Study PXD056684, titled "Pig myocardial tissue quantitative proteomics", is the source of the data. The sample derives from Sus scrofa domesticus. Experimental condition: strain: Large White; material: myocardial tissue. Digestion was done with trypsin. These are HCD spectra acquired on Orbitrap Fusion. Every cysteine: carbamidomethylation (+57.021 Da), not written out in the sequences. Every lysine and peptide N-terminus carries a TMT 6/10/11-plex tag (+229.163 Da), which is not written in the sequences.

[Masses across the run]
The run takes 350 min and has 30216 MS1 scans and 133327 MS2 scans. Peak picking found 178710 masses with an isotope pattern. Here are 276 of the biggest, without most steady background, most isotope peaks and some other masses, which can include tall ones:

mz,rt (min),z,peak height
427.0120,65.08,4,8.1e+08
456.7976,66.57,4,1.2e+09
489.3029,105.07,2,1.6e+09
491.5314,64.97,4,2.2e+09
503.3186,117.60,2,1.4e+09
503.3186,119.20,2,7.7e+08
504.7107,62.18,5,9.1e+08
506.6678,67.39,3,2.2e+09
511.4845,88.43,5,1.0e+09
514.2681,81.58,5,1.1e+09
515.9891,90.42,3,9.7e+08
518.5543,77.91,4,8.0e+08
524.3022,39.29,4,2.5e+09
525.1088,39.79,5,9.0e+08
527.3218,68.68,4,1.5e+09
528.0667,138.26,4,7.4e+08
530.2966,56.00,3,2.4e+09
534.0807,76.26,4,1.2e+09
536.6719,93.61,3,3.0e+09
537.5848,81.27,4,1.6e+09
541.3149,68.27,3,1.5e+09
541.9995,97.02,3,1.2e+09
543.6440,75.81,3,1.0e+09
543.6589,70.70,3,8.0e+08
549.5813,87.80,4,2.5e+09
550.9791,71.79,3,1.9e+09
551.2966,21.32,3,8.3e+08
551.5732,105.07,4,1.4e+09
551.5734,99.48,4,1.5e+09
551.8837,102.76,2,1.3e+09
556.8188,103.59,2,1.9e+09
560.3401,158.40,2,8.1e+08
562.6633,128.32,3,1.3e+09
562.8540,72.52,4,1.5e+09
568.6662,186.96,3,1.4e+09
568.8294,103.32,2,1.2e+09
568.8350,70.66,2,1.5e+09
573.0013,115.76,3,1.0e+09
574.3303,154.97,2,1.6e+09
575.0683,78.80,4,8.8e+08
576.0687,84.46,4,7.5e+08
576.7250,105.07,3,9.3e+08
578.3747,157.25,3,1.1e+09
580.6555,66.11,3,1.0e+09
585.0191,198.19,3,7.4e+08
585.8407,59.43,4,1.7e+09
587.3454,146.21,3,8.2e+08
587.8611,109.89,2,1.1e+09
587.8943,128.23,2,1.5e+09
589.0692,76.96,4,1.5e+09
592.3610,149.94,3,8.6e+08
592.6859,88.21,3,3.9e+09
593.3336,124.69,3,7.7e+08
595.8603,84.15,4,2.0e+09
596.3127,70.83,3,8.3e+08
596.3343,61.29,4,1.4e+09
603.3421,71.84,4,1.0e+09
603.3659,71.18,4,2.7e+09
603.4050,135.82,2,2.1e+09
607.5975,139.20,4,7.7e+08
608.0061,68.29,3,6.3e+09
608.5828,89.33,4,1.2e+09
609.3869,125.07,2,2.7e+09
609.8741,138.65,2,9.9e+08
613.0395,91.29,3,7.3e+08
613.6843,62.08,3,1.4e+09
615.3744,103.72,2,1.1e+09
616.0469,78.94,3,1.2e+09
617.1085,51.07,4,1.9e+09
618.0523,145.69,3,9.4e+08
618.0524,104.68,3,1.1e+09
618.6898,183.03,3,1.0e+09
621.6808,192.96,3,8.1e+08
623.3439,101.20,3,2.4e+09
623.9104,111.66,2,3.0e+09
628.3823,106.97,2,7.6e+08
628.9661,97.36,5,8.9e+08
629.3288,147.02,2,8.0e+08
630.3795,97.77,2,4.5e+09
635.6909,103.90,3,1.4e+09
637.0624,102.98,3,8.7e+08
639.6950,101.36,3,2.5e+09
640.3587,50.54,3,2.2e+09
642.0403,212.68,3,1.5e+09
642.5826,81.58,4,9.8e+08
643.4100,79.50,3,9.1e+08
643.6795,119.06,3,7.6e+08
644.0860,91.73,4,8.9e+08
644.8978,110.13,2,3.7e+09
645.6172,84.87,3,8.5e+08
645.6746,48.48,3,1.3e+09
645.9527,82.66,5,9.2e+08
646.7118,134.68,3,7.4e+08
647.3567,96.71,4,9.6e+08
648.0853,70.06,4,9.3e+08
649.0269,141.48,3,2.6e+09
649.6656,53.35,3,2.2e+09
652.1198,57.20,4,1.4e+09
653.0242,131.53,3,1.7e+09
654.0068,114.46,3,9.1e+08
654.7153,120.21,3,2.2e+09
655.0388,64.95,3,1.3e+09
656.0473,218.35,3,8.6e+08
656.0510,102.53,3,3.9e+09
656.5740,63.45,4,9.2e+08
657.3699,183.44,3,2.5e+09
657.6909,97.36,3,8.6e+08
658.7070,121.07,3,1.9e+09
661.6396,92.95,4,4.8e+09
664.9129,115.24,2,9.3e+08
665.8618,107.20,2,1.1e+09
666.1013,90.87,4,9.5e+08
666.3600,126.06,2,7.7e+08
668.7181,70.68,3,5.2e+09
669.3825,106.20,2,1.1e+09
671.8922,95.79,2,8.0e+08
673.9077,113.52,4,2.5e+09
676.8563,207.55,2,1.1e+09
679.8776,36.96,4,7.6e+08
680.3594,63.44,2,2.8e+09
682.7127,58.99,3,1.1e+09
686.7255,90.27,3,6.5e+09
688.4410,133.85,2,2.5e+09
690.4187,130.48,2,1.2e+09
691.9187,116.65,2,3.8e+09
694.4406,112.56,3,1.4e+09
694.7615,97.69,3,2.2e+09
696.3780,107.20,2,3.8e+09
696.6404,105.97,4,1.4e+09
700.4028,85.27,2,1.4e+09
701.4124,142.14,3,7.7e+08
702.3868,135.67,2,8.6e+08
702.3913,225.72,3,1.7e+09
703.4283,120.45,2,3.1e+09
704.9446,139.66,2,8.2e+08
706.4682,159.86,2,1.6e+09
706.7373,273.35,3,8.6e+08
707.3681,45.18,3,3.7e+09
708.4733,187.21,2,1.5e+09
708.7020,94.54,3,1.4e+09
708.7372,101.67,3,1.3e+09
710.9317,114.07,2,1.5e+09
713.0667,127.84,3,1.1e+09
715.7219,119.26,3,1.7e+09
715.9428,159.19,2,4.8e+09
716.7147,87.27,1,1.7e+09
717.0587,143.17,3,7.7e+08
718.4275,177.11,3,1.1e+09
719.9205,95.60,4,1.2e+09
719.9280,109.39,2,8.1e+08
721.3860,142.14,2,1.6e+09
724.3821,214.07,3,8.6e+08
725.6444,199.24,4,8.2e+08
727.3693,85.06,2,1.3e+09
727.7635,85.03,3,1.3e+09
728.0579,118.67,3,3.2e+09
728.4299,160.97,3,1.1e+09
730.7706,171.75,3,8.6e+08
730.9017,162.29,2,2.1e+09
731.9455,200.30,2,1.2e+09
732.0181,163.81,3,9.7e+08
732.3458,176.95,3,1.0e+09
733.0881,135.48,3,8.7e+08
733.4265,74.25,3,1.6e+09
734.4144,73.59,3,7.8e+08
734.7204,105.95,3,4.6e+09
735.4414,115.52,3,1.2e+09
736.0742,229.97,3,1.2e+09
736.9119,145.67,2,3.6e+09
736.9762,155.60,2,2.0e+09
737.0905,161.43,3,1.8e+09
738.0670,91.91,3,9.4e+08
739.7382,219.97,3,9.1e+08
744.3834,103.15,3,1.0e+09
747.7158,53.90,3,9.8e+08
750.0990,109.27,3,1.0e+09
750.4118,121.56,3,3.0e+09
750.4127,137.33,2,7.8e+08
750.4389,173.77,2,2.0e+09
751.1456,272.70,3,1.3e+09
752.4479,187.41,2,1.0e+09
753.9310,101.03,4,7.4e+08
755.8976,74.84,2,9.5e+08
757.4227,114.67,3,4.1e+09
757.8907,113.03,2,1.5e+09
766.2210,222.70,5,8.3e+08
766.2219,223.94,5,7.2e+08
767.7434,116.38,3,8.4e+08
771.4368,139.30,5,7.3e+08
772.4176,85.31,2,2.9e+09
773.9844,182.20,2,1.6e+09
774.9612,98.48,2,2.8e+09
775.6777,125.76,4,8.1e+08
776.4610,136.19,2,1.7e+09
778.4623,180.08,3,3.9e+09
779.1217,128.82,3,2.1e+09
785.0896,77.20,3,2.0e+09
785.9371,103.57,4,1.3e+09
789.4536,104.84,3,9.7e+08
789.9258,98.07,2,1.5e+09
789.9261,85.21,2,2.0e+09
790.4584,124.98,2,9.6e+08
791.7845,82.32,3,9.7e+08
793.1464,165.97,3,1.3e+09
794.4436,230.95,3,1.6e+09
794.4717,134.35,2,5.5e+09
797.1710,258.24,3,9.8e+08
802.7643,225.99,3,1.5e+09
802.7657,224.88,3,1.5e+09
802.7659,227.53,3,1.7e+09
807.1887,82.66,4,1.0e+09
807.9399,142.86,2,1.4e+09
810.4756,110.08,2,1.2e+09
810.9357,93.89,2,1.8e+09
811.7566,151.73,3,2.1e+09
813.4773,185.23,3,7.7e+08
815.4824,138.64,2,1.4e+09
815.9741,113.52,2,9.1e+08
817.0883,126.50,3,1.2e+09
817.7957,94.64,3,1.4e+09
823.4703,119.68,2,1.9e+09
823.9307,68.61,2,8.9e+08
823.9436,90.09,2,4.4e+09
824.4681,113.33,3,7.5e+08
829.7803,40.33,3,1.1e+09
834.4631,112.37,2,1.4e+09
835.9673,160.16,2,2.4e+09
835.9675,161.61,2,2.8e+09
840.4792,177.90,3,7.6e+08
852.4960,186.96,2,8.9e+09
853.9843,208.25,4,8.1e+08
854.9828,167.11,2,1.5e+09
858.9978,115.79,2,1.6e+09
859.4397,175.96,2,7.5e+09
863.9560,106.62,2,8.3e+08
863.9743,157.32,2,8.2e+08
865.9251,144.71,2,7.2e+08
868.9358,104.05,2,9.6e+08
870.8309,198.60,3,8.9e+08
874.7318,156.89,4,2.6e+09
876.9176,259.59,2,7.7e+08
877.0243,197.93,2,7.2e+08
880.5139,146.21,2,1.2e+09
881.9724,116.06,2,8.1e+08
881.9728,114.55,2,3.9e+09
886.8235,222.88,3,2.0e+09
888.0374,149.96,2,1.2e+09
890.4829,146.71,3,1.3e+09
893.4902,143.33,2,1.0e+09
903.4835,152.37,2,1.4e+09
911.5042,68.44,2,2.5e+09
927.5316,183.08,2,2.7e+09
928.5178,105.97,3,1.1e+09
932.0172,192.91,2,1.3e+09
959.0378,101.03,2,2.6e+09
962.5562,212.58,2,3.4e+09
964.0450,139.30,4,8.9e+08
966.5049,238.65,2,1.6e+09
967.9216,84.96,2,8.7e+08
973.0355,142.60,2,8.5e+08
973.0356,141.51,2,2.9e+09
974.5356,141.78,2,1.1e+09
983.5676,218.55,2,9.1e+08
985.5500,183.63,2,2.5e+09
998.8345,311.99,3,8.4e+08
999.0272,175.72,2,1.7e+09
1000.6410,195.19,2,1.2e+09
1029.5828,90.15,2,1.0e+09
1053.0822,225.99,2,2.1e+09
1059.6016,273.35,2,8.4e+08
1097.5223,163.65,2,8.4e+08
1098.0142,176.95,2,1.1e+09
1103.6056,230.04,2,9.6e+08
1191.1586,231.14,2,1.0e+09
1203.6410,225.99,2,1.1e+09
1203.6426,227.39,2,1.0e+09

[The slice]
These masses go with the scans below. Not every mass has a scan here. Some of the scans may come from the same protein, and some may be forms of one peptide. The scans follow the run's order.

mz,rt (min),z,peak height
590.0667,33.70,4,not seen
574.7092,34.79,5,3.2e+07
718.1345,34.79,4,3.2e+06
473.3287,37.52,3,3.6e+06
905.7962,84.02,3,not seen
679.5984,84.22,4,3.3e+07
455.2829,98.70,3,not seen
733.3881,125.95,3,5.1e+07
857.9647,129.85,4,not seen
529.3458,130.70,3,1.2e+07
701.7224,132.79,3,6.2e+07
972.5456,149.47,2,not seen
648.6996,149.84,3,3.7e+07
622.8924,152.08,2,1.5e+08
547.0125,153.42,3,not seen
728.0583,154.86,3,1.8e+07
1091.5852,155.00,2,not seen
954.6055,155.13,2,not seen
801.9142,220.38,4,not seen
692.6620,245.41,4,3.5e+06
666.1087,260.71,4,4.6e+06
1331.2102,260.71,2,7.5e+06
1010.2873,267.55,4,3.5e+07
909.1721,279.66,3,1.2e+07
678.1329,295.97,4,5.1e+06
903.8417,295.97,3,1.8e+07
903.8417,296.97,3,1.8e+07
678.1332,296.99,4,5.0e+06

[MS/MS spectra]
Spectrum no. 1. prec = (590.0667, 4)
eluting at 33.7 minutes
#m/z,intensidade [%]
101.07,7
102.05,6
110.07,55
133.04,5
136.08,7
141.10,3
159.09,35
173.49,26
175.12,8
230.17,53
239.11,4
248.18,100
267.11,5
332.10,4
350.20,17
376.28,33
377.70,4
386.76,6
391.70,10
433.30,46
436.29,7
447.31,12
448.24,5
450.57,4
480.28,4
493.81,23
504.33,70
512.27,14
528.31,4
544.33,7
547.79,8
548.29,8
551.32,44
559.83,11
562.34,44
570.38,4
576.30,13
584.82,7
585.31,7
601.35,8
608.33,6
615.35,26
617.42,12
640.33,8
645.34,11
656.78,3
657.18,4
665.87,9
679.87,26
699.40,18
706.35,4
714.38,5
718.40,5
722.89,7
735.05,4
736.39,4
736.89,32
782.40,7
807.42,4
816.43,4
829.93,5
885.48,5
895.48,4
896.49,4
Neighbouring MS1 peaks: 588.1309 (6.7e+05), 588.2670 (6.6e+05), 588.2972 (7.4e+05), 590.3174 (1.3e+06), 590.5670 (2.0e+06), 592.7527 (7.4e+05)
Leading candidate: KGAGVDDQENWHEGK
Estimated probability: 0.99
Fragment annotation:
101.07	Q immonium
102.05	E immonium
110.07	H immonium
159.09	W immonium
230.17	tag ion
239.11	internal HE-28
267.11	internal HE
350.20	y_4(2+)
376.28	y_1
386.76	b_4(2+)
433.30	y_2
436.29	b_5(2+)
493.81	b_6(2+)
544.33	y_3-18
551.32	b_7(2+)
562.34	y_3
615.35	b_8(2+)
679.87	b_9(2+)
699.40	y_4
736.89	b_10(2+)
829.93	b_11(2+)
885.48	y_5

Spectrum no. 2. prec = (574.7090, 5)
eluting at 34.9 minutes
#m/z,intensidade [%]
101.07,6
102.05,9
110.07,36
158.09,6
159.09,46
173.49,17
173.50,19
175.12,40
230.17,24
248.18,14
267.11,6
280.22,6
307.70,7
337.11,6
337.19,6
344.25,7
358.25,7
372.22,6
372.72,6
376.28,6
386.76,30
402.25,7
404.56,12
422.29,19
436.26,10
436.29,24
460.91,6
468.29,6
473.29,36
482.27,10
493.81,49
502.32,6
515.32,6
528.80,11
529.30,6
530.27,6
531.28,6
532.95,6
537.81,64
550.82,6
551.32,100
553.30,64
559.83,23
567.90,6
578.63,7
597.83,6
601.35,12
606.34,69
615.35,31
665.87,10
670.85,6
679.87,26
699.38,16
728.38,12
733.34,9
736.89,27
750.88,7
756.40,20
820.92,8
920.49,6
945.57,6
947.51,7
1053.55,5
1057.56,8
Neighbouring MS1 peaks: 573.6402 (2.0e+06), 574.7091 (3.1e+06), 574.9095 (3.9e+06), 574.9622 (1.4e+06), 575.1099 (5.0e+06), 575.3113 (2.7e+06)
Compared with scan 1, the neutral mass is about 512.27 Da heavier. The peaks in common include scan 1's b_4(2+), b_5(2+), b_6(2+), b_7(2+), b_8(2+), b_9(2+) and b_10(2+). Moved by the same mass, divided by the ion's charge: scan 1's y_2 to 945.57 (y_6 here), y_4(2+) to 606.34 (y_8(2+) here).
Leading candidate: KGAGVDDQENWHEGKENIR
Estimated probability: 0.99
Fragment annotation:
101.07	Q immonium
102.05	E immonium
110.07	H immonium
158.09	y_1-17
159.09	W immonium
175.12	y_1
230.17	tag ion
267.11	internal HE
358.25	b_3(2+)
386.76	b_4(2+)
402.25	y_3
404.56	y_8(3+)
436.26	y_5-17(2+)
436.29	b_5(2+)
473.29	y_6(2+)
493.81	b_6(2+)
528.80	y_7-18(2+)
529.30	y_7-17(2+)
537.81	y_7(2+)
551.32	b_7(2+)
597.83	y_8-17(2+)
601.35	internal KEN
606.34	y_8(2+)
615.35	b_8(2+)
679.87	b_9(2+)
699.38	y_9(2+)
728.38	b_10-17(2+)
736.89	b_10(2+)
756.40	y_10(2+)
820.92	y_11(2+)
945.57	y_6

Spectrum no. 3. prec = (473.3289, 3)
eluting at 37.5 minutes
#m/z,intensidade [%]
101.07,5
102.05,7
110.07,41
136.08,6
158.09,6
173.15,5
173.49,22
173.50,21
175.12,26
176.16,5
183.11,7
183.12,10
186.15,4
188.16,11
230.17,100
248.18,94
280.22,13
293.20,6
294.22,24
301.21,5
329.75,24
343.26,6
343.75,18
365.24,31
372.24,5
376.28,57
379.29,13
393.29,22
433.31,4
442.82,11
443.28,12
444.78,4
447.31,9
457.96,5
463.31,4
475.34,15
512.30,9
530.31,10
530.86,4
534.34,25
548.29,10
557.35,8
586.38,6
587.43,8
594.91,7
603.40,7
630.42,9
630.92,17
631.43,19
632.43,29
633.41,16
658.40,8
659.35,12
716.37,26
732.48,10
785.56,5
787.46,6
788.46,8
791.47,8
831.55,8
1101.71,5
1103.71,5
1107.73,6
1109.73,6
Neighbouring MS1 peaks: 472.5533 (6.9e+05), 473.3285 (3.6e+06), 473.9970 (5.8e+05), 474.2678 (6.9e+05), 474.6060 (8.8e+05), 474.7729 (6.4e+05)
Leading candidate: KVVVSAK
Estimated probability: 0.99
Fragment annotation:
230.17	tag ion
294.22	b_1(2+)
343.75	b_2(2+)
376.28	y_1
393.29	b_3(2+)
442.82	b_4(2+)
447.31	y_2
534.34	y_3
587.43	b_1
633.41	y_4
732.48	y_5
785.56	b_3
831.55	y_6

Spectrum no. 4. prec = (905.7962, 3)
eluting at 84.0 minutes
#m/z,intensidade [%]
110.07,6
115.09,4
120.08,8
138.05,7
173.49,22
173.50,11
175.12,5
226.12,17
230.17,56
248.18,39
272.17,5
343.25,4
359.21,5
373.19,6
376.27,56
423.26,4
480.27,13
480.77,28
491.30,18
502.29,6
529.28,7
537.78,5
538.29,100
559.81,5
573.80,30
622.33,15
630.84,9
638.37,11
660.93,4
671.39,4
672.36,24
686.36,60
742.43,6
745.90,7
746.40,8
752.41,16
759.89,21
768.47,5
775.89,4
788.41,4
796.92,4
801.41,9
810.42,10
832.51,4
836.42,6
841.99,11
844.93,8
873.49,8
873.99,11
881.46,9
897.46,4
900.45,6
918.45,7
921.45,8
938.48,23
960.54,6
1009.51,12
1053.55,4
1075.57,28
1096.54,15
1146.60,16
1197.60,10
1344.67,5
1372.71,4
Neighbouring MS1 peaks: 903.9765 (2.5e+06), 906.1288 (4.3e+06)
Leading candidate: EKEDDAPQFTSAGENFDK
Estimated probability: 0.99
Fragment annotation:
120.08	F immonium
226.12	internal PQ
230.17	tag ion
359.21	b_1
373.19	internal PQF
376.27	y_1
423.26	b_3(2+)
480.77	b_4(2+)
491.30	y_2
529.28	b_5-18(2+)
538.29	b_5(2+)
573.80	b_6(2+)
622.33	b_7(2+)
638.37	y_3
686.36	b_8(2+)
752.41	y_4
759.89	b_9(2+)
801.41	b_10-18(2+)
810.42	b_10(2+)
844.93	b_11-18(2+)
881.46	y_5
921.45	y_6-17
938.48	y_6
960.54	b_4
1009.51	y_7
1075.57	b_5
1096.54	y_8
1146.60	b_6
1197.60	y_9
1344.67	y_10

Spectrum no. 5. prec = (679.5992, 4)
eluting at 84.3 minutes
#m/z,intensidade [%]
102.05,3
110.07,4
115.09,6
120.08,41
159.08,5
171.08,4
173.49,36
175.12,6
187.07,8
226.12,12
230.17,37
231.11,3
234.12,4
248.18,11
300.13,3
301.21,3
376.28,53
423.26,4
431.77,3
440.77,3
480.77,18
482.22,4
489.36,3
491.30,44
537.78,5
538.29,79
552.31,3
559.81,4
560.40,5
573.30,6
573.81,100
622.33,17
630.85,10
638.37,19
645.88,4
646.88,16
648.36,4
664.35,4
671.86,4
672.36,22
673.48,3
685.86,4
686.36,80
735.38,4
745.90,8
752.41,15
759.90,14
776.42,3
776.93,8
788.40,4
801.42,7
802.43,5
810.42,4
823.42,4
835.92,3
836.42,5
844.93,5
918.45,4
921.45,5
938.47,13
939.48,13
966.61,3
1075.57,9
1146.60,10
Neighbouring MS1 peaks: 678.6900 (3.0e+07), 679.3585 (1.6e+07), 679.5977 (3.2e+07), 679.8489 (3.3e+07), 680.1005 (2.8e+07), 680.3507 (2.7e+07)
The same neutral mass as scan 4, at another charge and at about the same time. Recurring here: scan 4's b_8(2+), b_9(2+), b_10(2+), y_1, y_2, y_3, y_4 and y_6.
Leading candidate: EKEDDAPQFTSAGENFDK
Estimated probability: 0.99
Fragment annotation:
102.05	E immonium
120.08	F immonium
159.08	internal SA
187.07	internal DA
226.12	internal PQ
230.17	tag ion
376.28	y_1
423.26	b_3(2+)
480.77	b_4(2+)
491.30	y_2
538.29	b_5(2+)
573.81	b_6(2+)
622.33	b_7(2+)
638.37	y_3
686.36	b_8(2+)
735.38	y_4-17
752.41	y_4
759.90	b_9(2+)
801.42	b_10-18(2+)
810.42	b_10(2+)
844.93	b_11-18(2+)
921.45	y_6-17
938.47	y_6
939.48	y_6 isotope
1075.57	b_5
1146.60	b_6

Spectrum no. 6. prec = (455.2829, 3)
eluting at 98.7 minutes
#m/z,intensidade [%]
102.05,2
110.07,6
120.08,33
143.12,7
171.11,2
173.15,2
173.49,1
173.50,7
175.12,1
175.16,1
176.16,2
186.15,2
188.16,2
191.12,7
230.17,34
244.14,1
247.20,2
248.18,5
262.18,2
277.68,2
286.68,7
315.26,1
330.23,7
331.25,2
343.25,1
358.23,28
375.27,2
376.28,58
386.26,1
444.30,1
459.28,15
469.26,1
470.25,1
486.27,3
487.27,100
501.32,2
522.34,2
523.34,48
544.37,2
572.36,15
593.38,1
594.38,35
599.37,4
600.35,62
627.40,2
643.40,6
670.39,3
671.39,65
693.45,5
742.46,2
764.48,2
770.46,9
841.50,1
Leading candidate: QEIAVAFK
Estimated probability: 0.99
Fragment annotation:
102.05	E immonium
120.08	F immonium
143.12	internal AV-28
171.11	internal AV
230.17	tag ion
262.18	y_2(2+)
330.23	a_1
358.23	b_1
376.28	y_1
459.28	a_2
469.26	b_2-18
470.25	b_2-17
487.27	b_2
523.34	y_2
572.36	a_3
594.38	y_3
600.35	b_3
643.40	a_4
671.39	b_4
693.45	y_4
742.46	a_5
764.48	y_5
770.46	b_5
841.50	b_6

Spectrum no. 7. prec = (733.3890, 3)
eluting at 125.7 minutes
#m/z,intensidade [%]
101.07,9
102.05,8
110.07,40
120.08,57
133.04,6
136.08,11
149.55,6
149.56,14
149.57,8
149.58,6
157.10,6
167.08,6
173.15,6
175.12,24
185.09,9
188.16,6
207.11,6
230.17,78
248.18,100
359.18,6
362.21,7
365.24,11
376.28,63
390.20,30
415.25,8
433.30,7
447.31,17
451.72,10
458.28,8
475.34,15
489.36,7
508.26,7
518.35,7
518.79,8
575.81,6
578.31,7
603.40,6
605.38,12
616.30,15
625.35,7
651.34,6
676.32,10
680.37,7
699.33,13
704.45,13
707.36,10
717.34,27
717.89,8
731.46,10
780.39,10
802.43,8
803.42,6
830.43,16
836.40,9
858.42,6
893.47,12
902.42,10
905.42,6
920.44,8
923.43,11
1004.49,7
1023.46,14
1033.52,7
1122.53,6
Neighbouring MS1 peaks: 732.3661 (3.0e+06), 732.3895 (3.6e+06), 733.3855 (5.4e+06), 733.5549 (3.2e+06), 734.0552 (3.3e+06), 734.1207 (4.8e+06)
Leading candidate: ADM[Oxidation]GGAATICSTIVSAAK
Estimated probability: 0.90
Fragment annotation:
133.04	C(cam) immonium
230.17	tag ion
376.28	y_1
447.31	y_2
518.35	y_3
605.38	y_4
704.45	y_5
902.42	b_8-18
920.44	b_8
1033.52	b_9

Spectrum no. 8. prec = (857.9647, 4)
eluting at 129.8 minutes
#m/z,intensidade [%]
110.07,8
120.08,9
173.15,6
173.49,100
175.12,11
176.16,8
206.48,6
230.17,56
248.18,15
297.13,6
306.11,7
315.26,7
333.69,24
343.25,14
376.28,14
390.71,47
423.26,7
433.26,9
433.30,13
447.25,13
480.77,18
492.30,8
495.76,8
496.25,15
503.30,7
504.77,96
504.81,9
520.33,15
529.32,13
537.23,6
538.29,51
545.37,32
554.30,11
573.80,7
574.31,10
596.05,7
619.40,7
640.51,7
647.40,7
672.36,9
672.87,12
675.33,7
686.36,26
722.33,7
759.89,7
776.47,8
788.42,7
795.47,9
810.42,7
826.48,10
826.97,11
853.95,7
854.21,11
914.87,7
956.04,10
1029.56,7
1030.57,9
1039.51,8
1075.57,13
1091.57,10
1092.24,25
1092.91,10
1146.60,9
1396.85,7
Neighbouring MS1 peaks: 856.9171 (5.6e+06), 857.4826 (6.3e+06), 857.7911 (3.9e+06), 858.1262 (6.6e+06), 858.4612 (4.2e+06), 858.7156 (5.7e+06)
Relative to scan 5, the neutral mass is about 713.46 Da heavier. Shared peaks include that scan's b_5, b_5(2+), b_6, b_6(2+), b_8(2+), b_9(2+), b_10(2+) and y_1.
Leading candidate: EKEDDAPQFTSAGENFDKLVSGK
Estimated probability: 0.99
Fragment annotation:
120.08	F immonium
230.17	tag ion
376.28	y_1
423.26	b_3(2+)
433.30	y_2
480.77	b_4(2+)
503.30	y_3-17
520.33	y_3
538.29	b_5(2+)
545.37	y_6(2+)
573.80	b_6(2+)
619.40	y_4
686.36	b_8(2+)
759.89	b_9(2+)
810.42	b_10(2+)
956.04	y_14(2+)
1029.56	y_15(2+)
1039.51	b_15(2+)
1075.57	b_5
1146.60	b_6

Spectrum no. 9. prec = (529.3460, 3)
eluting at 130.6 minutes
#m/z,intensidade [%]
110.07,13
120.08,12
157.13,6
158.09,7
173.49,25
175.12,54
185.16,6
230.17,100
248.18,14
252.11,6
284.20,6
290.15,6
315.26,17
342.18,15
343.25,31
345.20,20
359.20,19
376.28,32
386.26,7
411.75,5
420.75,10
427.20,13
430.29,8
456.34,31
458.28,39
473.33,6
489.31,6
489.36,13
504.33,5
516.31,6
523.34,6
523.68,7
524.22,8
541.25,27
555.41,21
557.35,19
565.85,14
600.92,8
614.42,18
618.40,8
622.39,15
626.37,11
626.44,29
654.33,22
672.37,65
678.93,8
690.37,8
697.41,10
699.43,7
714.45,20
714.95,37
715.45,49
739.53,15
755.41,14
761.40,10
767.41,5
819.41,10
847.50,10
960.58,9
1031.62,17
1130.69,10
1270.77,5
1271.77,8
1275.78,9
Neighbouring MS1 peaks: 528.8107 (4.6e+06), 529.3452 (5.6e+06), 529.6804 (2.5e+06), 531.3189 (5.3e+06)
Leading candidate: LIVALMKPSR
Estimated probability: 0.99
Fragment annotation:
158.09	y_1-17
175.12	y_1
230.17	tag ion
284.20	internal IVA
315.26	a_1
342.18	y_3-17
343.25	b_1
359.20	y_3
456.34	b_2
516.31	y_7(2+)
523.34	parent-18(3+)
523.68	parent-18(3+) isotope
555.41	b_3
565.85	y_8(2+)
614.42	b_7(2+)
622.39	y_9(2+)
626.44	b_4
699.43	y_4-17
739.53	b_5
847.50	y_5
960.58	y_6
1031.62	y_7
1130.69	y_8
Looks chimeric with: DLVDM[Oxidation]LLNHDR [z=3] - y_2 290.15, y_3 427.20, b_2 458.28, y_4 541.25, b_3 557.35, y_5 654.33, b_4 672.37, y_6 767.41, b_5 819.41

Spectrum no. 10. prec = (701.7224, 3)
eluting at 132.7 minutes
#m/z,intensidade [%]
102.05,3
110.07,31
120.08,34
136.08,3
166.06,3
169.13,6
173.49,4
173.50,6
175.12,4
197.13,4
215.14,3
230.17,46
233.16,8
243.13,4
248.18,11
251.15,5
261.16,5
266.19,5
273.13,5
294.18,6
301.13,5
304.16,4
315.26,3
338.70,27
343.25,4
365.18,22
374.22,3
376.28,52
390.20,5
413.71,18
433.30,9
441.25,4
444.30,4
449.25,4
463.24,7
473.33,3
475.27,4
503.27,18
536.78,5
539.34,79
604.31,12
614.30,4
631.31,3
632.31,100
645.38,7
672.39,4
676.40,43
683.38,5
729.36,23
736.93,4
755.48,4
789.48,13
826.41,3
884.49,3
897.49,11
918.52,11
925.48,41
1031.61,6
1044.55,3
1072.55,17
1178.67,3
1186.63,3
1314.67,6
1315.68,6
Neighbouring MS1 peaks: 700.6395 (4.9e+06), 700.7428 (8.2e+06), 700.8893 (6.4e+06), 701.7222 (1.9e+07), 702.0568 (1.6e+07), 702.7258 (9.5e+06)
Leading candidate: GSEEPPVFLEIHYK
Estimated probability: 0.99
Fragment annotation:
102.05	E immonium
110.07	H immonium
120.08	F immonium
136.08	Y immonium
169.13	internal PV-28
197.13	internal PV
215.14	internal LE-28
230.17	tag ion
233.16	internal FL-28
243.13	internal LE
251.15	internal IH
261.16	internal FL
273.13	internal HY-28
294.18	internal PPV
301.13	internal HY
338.70	y_3(2+)
374.22	b_2
376.28	y_1
390.20	internal FLE
441.25	internal PPVF
475.27	a_3
503.27	b_3
539.34	y_2
604.31	a_4
614.30	b_4-18
632.31	b_4
676.40	y_3
683.38	internal PPVFLE
729.36	b_5
789.48	y_4
826.41	b_6
897.49	a_7
918.52	y_5
925.48	b_7
1031.61	y_6
1044.55	a_8
1072.55	b_8
1178.67	y_7
1314.67	b_10
1315.68	b_10 isotope

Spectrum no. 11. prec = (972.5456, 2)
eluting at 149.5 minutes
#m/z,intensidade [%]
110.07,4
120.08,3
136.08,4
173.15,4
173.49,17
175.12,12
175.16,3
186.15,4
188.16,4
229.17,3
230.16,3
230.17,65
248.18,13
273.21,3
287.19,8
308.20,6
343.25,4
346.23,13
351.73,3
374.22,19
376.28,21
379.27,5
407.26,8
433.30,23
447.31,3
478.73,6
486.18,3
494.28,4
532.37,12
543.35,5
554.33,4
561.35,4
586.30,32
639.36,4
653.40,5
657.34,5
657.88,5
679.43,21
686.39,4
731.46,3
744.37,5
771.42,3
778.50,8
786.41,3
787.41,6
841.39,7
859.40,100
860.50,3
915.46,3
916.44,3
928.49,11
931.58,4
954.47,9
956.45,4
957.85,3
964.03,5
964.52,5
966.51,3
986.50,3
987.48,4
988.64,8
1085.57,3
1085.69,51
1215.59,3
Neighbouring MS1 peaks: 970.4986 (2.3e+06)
Leading candidate: GSPDASDPPLVFVGK
Estimated probability: 0.99
Fragment annotation:
120.08	F immonium
230.17	tag ion
287.19	b_1
308.20	internal PPL
346.23	a_2
374.22	b_2
376.28	y_1
407.26	internal PPLV
433.30	y_2
486.18	internal PDASD
532.37	y_3
543.35	y_8(2+)
554.33	internal PPLVF
586.30	b_4
653.40	internal PPLVFV
657.34	b_5
679.43	y_4
744.37	b_6
778.50	y_5
841.39	b_7-18
859.40	b_7
956.45	b_8
964.03	parent-17(2+)
988.64	y_7
1085.69	y_8

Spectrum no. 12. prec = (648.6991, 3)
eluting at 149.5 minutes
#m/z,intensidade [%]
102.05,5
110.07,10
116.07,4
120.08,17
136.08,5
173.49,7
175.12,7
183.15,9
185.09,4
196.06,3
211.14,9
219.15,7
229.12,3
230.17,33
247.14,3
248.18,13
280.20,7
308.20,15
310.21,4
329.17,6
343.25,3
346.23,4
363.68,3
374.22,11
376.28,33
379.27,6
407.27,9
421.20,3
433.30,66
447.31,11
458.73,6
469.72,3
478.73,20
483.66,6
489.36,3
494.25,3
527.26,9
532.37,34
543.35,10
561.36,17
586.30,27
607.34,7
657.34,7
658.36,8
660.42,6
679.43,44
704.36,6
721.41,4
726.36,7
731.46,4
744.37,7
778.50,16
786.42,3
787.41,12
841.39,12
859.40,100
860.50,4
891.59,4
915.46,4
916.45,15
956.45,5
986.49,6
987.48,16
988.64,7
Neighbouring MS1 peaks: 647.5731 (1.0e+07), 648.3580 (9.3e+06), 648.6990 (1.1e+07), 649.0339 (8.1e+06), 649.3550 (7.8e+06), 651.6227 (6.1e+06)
The same neutral mass as scan 11, in a different charge state and at about the same time. The peaks in common include scan 11's b_8, y_1, y_2, y_3, y_4, y_5, y_7 and y_8(2+).
Leading candidate: GSPDASDPPLVFVGK
Estimated probability: 0.99
Fragment annotation:
120.08	F immonium
183.15	internal PL-28
185.09	internal SP
211.14	internal PL
219.15	internal VF-28
230.17	tag ion
247.14	internal VF
308.20	internal PPL
310.21	internal PLV
346.23	a_2
374.22	b_2
376.28	y_1
407.27	internal PPLV
433.30	y_2
532.37	y_3
543.35	y_8(2+)
586.30	b_4
657.34	b_5
679.43	y_4
726.36	b_6-18
744.37	b_6
778.50	y_5
841.39	b_7-18
859.40	b_7
891.59	y_6
956.45	b_8
988.64	y_7

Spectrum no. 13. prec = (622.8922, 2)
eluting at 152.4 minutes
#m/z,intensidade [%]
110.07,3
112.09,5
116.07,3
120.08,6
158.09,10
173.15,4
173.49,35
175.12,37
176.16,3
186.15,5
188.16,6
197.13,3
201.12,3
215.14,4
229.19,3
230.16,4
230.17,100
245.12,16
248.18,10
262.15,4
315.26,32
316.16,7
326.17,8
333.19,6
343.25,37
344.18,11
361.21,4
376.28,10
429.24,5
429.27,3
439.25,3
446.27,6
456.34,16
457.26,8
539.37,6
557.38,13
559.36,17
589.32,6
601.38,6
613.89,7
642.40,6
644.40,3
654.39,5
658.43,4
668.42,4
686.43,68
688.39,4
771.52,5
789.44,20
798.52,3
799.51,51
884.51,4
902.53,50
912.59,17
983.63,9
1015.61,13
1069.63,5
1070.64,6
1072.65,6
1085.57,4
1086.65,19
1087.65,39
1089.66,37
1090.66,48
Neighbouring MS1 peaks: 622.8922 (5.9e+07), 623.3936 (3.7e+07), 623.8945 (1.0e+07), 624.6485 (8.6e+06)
Leading candidate: ILTEIIASR
Estimated probability: 0.99
Fragment annotation:
112.09	R-17 immonium
158.09	y_1-17
175.12	y_1
197.13	internal LT-18
215.14	internal LT
230.17	tag ion
245.12	y_2-17
262.15	y_2
315.26	a_1
316.16	y_3-17
326.17	internal LTE-18
333.19	y_3
343.25	b_1
344.18	internal LTE
429.24	y_4-17
446.27	y_4
456.34	b_2
457.26	internal LTEI
539.37	b_3-18
557.38	b_3
559.36	y_5
613.89	parent-18(2+)
658.43	a_4
668.42	b_4-18
686.43	b_4
688.39	y_6
771.52	a_5
789.44	y_7
799.51	b_5
884.51	y_8-18
902.53	y_8
912.59	b_6
983.63	b_7

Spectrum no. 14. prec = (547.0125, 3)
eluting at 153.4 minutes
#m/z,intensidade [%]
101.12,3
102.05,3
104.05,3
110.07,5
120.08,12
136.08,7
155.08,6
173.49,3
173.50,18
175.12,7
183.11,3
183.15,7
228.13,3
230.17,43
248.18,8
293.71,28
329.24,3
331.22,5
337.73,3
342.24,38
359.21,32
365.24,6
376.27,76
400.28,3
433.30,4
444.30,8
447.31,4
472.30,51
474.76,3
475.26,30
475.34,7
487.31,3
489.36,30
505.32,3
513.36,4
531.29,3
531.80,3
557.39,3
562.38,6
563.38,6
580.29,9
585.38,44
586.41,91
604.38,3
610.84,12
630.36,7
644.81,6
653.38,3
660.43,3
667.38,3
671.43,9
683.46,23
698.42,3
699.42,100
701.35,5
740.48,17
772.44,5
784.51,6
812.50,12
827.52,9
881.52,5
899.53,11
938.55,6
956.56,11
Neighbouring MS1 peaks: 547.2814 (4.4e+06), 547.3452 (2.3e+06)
Leading candidate: EILNISGPPLK
Estimated probability: 0.99
Fragment annotation:
102.05	E immonium
155.08	internal GP
228.13	internal LN
230.17	tag ion
293.71	y_3(2+)
331.22	a_1
342.24	y_4(2+)
359.21	b_1
376.27	y_1
444.30	a_2
472.30	b_2
489.36	y_2
557.39	a_3
585.38	b_3
586.41	y_3
671.43	a_4
683.46	y_4
699.42	b_4
740.48	y_5
784.51	a_5
812.50	b_5
827.52	y_6
881.52	b_6-18
899.53	b_6
938.55	b_7-18
956.56	b_7

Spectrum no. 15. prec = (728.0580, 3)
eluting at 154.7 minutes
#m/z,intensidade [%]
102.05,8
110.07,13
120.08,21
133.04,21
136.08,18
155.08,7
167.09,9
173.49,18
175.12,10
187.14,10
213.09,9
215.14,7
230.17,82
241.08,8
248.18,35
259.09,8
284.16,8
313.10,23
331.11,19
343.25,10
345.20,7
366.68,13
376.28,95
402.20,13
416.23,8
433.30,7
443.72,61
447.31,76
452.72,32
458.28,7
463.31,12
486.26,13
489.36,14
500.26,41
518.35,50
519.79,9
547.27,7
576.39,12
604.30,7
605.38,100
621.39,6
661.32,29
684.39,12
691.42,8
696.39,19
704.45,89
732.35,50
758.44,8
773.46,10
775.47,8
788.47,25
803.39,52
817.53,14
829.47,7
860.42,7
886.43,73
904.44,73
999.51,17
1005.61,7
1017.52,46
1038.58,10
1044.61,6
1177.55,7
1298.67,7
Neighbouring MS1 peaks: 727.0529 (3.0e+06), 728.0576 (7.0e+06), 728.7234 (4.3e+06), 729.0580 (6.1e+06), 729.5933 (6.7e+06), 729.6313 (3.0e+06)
Compared with scan 7, this peptide measures about 15.99 Da lighter. Recurring here: that scan's y_1, y_2, y_3, y_4 and y_5. Moved by the same mass: that scan's b_8 to 904.44, b_9 to 1017.52.
Leading candidate: ADMGGAATICSTIVSAAK
Estimated probability: 0.99
Fragment annotation:
133.04	C(cam) immonium
187.14	internal TI-28
215.14	internal TI
230.17	tag ion
376.28	y_1
416.23	b_2
447.31	y_2
518.35	y_3
547.27	b_3
604.30	b_4
605.38	y_4
661.32	b_5
704.45	y_5
732.35	b_6
803.39	b_7
817.53	y_6
886.43	b_8-18
904.44	b_8
999.51	b_9-18
1005.61	y_8
1017.52	b_9
1177.55	b_10

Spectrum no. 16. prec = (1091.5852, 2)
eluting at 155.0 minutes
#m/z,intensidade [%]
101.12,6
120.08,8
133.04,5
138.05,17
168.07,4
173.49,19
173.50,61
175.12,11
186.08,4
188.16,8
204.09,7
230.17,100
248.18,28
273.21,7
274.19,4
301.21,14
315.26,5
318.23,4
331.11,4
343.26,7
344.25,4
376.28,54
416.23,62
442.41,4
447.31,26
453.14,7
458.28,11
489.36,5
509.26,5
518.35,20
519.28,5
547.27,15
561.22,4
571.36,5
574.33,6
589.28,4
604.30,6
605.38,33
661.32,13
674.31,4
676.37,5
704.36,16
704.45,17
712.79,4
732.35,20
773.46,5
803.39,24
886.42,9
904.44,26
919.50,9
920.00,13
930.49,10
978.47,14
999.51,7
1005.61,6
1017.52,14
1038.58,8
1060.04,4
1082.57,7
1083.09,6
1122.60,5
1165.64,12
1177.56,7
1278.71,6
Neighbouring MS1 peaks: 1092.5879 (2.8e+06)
Same neutral mass as scan 15, at another charge and at about the same time. Recurring here: scan 15's b_9, b_10, y_1, y_2, y_3, y_4, y_5 and y_8.
Leading candidate: ADMGGAATICSTIVSAAK
Estimated probability: 0.99
Fragment annotation:
133.04	C(cam) immonium
230.17	tag ion
273.21	a_1
301.21	b_1
376.28	y_1
416.23	b_2
447.31	y_2
518.35	y_3
519.28	a_3
547.27	b_3
604.30	b_4
605.38	y_4
661.32	b_5
704.36	a_6
704.45	y_5
732.35	b_6
803.39	b_7
886.42	b_8-18
904.44	b_8
999.51	b_9-18
1005.61	y_8
1017.52	b_9
1165.64	y_9
1177.56	b_10

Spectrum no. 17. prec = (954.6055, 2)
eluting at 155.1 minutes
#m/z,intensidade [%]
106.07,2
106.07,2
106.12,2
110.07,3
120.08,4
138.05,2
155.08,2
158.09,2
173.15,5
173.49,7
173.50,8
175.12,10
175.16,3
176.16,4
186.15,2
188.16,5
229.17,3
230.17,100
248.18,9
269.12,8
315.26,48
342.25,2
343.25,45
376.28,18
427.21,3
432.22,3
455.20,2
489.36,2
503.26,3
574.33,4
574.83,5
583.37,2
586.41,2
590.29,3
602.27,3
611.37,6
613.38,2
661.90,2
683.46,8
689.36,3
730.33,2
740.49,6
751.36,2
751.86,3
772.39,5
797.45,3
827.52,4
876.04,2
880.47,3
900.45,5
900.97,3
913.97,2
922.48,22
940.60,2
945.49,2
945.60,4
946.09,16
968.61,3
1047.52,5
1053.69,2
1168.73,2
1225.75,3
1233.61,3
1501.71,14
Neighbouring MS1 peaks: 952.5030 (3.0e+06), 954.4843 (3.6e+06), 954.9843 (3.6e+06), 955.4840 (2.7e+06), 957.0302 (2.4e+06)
Against scan 14, the neutral mass is about 269.18 Da heavier. The peaks in common include scan 14's y_1, y_2, y_3, y_4, y_5 and y_6. Shifted by that mass: scan 14's b_4 to 968.61 (b_6 here), b_6 to 1168.73 (b_8 here), b_7 to 1225.75 (b_9 here).
Leading candidate: LREILNISGPPLK
Estimated probability: 0.99
Fragment annotation:
230.17	tag ion
315.26	a_1
343.25	b_1
376.28	y_1
489.36	y_2
586.41	y_3
611.37	b_3-17
613.38	b_9(2+)
661.90	b_10(2+)
683.46	y_4
740.49	y_5
827.52	y_6
940.60	y_7
945.60	parent-18(2+)
946.09	parent-17(2+)
968.61	b_6
1168.73	b_8
1225.75	b_9
Looks chimeric with: IPGNWFQM[Oxidation]VSAQER [z=2] - y_1 175.12, y_3 432.22, y_4 503.26, y_5 590.29, y_6 689.36, b_5 797.45

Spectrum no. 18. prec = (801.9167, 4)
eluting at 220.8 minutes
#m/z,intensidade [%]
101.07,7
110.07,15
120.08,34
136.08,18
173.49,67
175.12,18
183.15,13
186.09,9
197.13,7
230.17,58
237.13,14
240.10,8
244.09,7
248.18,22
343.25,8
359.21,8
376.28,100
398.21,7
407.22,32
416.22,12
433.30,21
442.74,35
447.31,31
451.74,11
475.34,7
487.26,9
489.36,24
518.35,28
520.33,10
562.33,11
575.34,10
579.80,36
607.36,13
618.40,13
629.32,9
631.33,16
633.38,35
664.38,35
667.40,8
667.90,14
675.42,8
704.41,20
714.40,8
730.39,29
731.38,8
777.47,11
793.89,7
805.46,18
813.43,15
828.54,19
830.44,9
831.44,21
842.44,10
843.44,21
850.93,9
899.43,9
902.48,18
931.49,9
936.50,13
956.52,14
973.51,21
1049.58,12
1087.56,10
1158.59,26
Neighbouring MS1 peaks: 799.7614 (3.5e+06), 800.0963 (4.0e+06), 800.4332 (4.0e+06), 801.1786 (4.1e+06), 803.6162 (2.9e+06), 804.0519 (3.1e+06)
Leading candidate: DPDGRIDEAQVEQDAQALFQAGELK isolated at M+3
Estimated probability: 0.85
Fragment annotation:
101.07	Q immonium
120.08	F immonium
230.17	tag ion
376.28	y_1
489.36	y_2
618.40	y_3
675.42	y_4
899.43	b_14(2+)

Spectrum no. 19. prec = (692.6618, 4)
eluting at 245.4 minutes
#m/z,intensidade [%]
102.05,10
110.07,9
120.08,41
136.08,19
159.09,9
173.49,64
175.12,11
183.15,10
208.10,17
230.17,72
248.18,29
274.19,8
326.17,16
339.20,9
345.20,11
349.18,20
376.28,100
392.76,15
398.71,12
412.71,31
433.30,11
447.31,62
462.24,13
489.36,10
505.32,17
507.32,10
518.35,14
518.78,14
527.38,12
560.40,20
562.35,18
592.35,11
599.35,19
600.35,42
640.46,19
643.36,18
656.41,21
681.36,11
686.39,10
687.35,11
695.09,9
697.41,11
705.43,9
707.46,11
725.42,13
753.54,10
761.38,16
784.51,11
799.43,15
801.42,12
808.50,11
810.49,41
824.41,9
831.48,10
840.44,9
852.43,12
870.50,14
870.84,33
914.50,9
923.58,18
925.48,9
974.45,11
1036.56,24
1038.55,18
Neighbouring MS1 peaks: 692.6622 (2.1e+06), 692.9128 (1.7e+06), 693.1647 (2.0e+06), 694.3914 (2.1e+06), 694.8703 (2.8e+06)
Leading candidate: DLLDDLKSELTGKFEK
Estimated probability: 0.90
Fragment annotation:
102.05	E immonium
120.08	F immonium
230.17	tag ion
345.20	b_1
376.28	y_1
505.32	y_2
656.41	y_11(3+)
686.39	b_4
705.43	y_8(2+)
801.42	b_5
914.50	b_6
Looks chimeric with: VGVDPLIIPTDYWK [z=3] - y_2 562.35, b_4 600.35, b_5 697.41, y_3 725.42, b_6 810.49, y_4 840.44, b_7 923.58, y_6 1038.55

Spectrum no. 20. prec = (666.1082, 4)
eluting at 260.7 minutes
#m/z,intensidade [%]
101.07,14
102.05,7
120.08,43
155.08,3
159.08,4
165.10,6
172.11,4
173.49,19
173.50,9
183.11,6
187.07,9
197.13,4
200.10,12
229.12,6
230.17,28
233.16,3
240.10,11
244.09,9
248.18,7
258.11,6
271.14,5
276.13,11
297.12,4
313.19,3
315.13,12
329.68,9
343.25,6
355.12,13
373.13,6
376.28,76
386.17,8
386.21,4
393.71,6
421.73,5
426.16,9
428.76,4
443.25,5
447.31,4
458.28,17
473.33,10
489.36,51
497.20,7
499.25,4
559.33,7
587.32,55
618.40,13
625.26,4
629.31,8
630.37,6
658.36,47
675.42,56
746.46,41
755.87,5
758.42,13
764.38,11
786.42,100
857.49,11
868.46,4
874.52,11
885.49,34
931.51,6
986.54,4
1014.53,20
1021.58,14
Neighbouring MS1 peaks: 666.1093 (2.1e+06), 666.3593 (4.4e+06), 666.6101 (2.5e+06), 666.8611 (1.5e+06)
Leading candidate: IDEAQVEQDAQALFQAGELK
Estimated probability: 0.99
Fragment annotation:
101.07	Q immonium
102.05	E immonium
120.08	F immonium
159.08	internal DA-28
172.11	internal AQ-28
187.07	internal DA
200.10	internal AQ
229.12	internal VE
230.17	tag ion
240.10	internal EQ-18
244.09	internal QD
258.11	internal EQ
271.14	internal AQA
276.13	internal FQ
313.19	internal QAL
315.13	internal QDA
343.25	b_1
355.12	internal EQD-18
373.13	internal EQD
376.28	y_1
386.17	internal DAQA
428.76	y_6-18(2+)
458.28	b_2
489.36	y_2
559.33	a_3
587.32	b_3
618.40	y_3
630.37	a_4
658.36	b_4
675.42	y_4
746.46	y_5
758.42	a_5
786.42	b_5
857.49	y_6-17
868.46	b_6-17
874.52	y_6
885.49	b_6
1014.53	b_7
1021.58	y_7

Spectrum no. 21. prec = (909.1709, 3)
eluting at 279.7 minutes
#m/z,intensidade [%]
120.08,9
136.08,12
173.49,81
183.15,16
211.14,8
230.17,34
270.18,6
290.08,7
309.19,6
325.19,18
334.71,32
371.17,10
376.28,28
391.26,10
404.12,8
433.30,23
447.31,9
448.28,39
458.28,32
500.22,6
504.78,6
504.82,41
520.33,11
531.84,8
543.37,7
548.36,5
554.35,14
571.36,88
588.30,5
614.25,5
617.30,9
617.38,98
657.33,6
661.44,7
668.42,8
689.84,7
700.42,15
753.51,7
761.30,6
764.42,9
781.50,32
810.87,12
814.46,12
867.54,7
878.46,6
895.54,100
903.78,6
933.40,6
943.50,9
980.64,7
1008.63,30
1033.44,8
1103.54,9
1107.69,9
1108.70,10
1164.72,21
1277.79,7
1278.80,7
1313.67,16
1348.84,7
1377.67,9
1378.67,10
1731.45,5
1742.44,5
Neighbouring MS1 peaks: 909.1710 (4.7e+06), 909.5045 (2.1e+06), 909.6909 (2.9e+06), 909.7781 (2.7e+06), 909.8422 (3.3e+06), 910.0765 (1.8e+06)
Leading candidate: LDLPINLVGLAPLCENM[Oxidation]PSGK
Estimated probability: 0.99
Fragment annotation:
183.15	internal LP-28
211.14	internal LP
230.17	tag ion
270.18	internal LVG
290.08	internal CE
309.19	y_4(2+)
325.19	internal PIN
371.17	internal PLC
376.28	y_1
404.12	internal CEN
433.30	y_2
458.28	b_2
500.22	internal PLCE
520.33	y_3
543.37	a_3
571.36	b_3
617.38	y_4
668.42	b_4
700.42	y_5-64
753.51	a_5
761.30	internal PLCENM[Oxidation]
764.42	y_5
781.50	b_5
814.46	y_6-64
867.54	a_6
878.46	y_6
895.54	b_6
943.50	y_7-64
980.64	a_7
1008.63	b_7
1103.54	y_8-64
1107.69	b_8
1108.70	b_8 isotope
1164.72	b_9
1277.79	b_10
1278.80	b_10 isotope
1313.67	y_10-64
1348.84	b_11
1377.67	y_10
1378.67	y_10 isotope

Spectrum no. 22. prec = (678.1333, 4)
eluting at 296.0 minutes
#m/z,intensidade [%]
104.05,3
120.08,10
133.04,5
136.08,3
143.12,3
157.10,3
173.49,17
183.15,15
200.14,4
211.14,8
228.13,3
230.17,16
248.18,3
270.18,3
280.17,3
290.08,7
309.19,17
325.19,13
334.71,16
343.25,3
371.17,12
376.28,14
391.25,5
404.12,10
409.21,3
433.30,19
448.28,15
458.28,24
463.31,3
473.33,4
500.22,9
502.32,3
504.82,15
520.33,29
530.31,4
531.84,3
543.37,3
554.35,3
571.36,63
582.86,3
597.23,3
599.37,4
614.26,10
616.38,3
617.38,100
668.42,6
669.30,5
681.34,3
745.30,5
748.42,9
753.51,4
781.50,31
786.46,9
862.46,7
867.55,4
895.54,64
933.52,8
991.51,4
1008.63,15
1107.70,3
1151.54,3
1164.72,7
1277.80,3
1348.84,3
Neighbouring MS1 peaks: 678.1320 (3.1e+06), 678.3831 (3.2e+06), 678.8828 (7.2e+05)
Relative to scan 21, this peptide measures about 15.99 Da lighter. Recurring here: that scan's b_9, b_10, b_11, y_1, y_2, y_3, y_4 and y_4(2+). Shifted by that mass: scan 21's y_5 to 748.42, y_6 to 862.46.
Leading candidate: LDLPINLVGLAPLCENMPSGK
Estimated probability: 0.99
Fragment annotation:
104.05	M immonium
133.04	C(cam) immonium
157.10	internal VG
183.15	internal LP-28
200.14	internal IN-28
211.14	internal LP
228.13	internal IN
230.17	tag ion
270.18	internal LVG
290.08	internal CE
309.19	y_4(2+)
325.19	internal PIN
343.25	b_1
371.17	internal PLC
376.28	y_1
404.12	internal CEN
433.30	y_2
458.28	b_2
500.22	internal PLCE
502.32	y_3-18
520.33	y_3
543.37	a_3
571.36	b_3
599.37	y_4-18
614.26	internal PLCEN
617.38	y_4
668.42	b_4
681.34	y_10(2+)
745.30	internal PLCENM
748.42	y_5
753.51	a_5
781.50	b_5
862.46	y_6
867.55	a_6
895.54	b_6
991.51	y_7
1008.63	b_7
1107.70	b_8
1151.54	y_8
1164.72	b_9
1277.80	b_10
1348.84	b_11

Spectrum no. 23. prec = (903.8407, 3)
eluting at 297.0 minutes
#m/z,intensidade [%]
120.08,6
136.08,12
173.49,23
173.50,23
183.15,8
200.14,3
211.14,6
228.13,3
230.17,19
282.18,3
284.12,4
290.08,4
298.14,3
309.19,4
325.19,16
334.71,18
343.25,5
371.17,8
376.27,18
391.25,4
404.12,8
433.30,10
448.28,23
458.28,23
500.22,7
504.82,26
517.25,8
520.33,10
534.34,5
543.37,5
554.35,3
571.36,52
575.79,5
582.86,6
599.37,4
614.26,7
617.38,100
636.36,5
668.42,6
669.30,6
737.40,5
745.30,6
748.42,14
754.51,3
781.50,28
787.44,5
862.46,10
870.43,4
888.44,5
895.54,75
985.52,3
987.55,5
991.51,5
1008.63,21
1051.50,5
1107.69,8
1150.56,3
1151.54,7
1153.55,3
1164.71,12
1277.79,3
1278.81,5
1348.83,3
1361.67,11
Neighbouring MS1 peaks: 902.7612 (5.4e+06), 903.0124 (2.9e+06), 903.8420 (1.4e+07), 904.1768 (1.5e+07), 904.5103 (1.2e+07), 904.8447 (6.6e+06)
Same neutral mass as scan 22, in a different charge state. Recurring here: that scan's y_2, y_3, y_4, y_4(2+), y_5, y_6, y_7 and y_8.
Leading candidate: LDLPINLVGLAPLCENMPSGK
Estimated probability: 0.99
Fragment annotation:
183.15	internal LP-28
200.14	internal IN-28
211.14	internal LP
228.13	internal IN
230.17	tag ion
282.18	internal LAP
290.08	internal CE
309.19	y_4(2+)
325.19	internal PIN
343.25	b_1
371.17	internal PLC
376.27	y_1
404.12	internal CEN
433.30	y_2
458.28	b_2
500.22	internal PLCE
520.33	y_3
543.37	a_3
571.36	b_3
599.37	y_4-18
614.26	internal PLCEN
617.38	y_4
668.42	b_4
745.30	internal PLCENM
748.42	y_5
781.50	b_5
862.46	y_6
895.54	b_6
991.51	y_7
1008.63	b_7
1107.69	b_8
1151.54	y_8
1164.71	b_9
1277.79	b_10
1348.83	b_11
1361.67	y_10

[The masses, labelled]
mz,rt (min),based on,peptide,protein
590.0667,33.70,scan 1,KGAGVDDQENWHEGK,LAP3
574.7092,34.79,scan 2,KGAGVDDQENWHEGKENIR,LAP3
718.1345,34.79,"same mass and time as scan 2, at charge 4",KGAGVDDQENWHEGKENIR,LAP3
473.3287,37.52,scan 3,KVVVSAK,LAP3
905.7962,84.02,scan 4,EKEDDAPQFTSAGENFDK,LAP3
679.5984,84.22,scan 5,EKEDDAPQFTSAGENFDK,LAP3
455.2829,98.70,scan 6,QEIAVAFK,ANXA5
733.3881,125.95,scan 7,ADM[Oxidation]GGAATICSTIVSAAK,LAP3
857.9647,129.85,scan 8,EKEDDAPQFTSAGENFDKLVSGK,LAP3
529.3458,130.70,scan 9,LIVALMKPSR,ANXA5
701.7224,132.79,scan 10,GSEEPPVFLEIHYK,LAP3
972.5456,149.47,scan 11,GSPDASDPPLVFVGK,LAP3
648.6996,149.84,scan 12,GSPDASDPPLVFVGK,LAP3
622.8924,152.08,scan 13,ILTEIIASR,ANXA5
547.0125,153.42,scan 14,EILNISGPPLK,LAP3
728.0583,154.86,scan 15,ADMGGAATICSTIVSAAK,LAP3
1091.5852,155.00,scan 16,ADMGGAATICSTIVSAAK,LAP3
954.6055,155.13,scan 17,LREILNISGPPLK,LAP3
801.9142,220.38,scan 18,DPDGRIDEAQVEQDAQALFQAGELK isolated at M+3,ANXA5
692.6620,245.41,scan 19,DLLDDLKSELTGKFEK,ANXA5
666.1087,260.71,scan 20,IDEAQVEQDAQALFQAGELK,ANXA5
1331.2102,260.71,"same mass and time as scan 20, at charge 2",IDEAQVEQDAQALFQAGELK,ANXA5
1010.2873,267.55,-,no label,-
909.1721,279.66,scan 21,LDLPINLVGLAPLCENM[Oxidation]PSGK,LAP3
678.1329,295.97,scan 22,LDLPINLVGLAPLCENMPSGK,LAP3
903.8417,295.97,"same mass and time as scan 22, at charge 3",LDLPINLVGLAPLCENMPSGK,LAP3
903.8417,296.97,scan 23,LDLPINLVGLAPLCENMPSGK,LAP3
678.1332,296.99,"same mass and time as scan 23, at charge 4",LDLPINLVGLAPLCENMPSGK,LAP3

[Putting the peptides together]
- Scans 1, 2, 3, 4, 5, 7, 8, 10, 11, 12, 14, 15, 16, 17, 21, 22 and 23: 11 peptides of Cytosol aminopeptidase (LAP3, P28839). These scans cover residues 44-79, 104-122, 170-176, 254-282 and 304-342 of its 519 residues.
- Scans 6, 9, 13, 18, 19 and 20: 6 peptides of Annexin (ANXA5, A0A8D0QF74). These scans cover residues 51-58, 64-89, 109-117 and 162-186 of its 321 residues.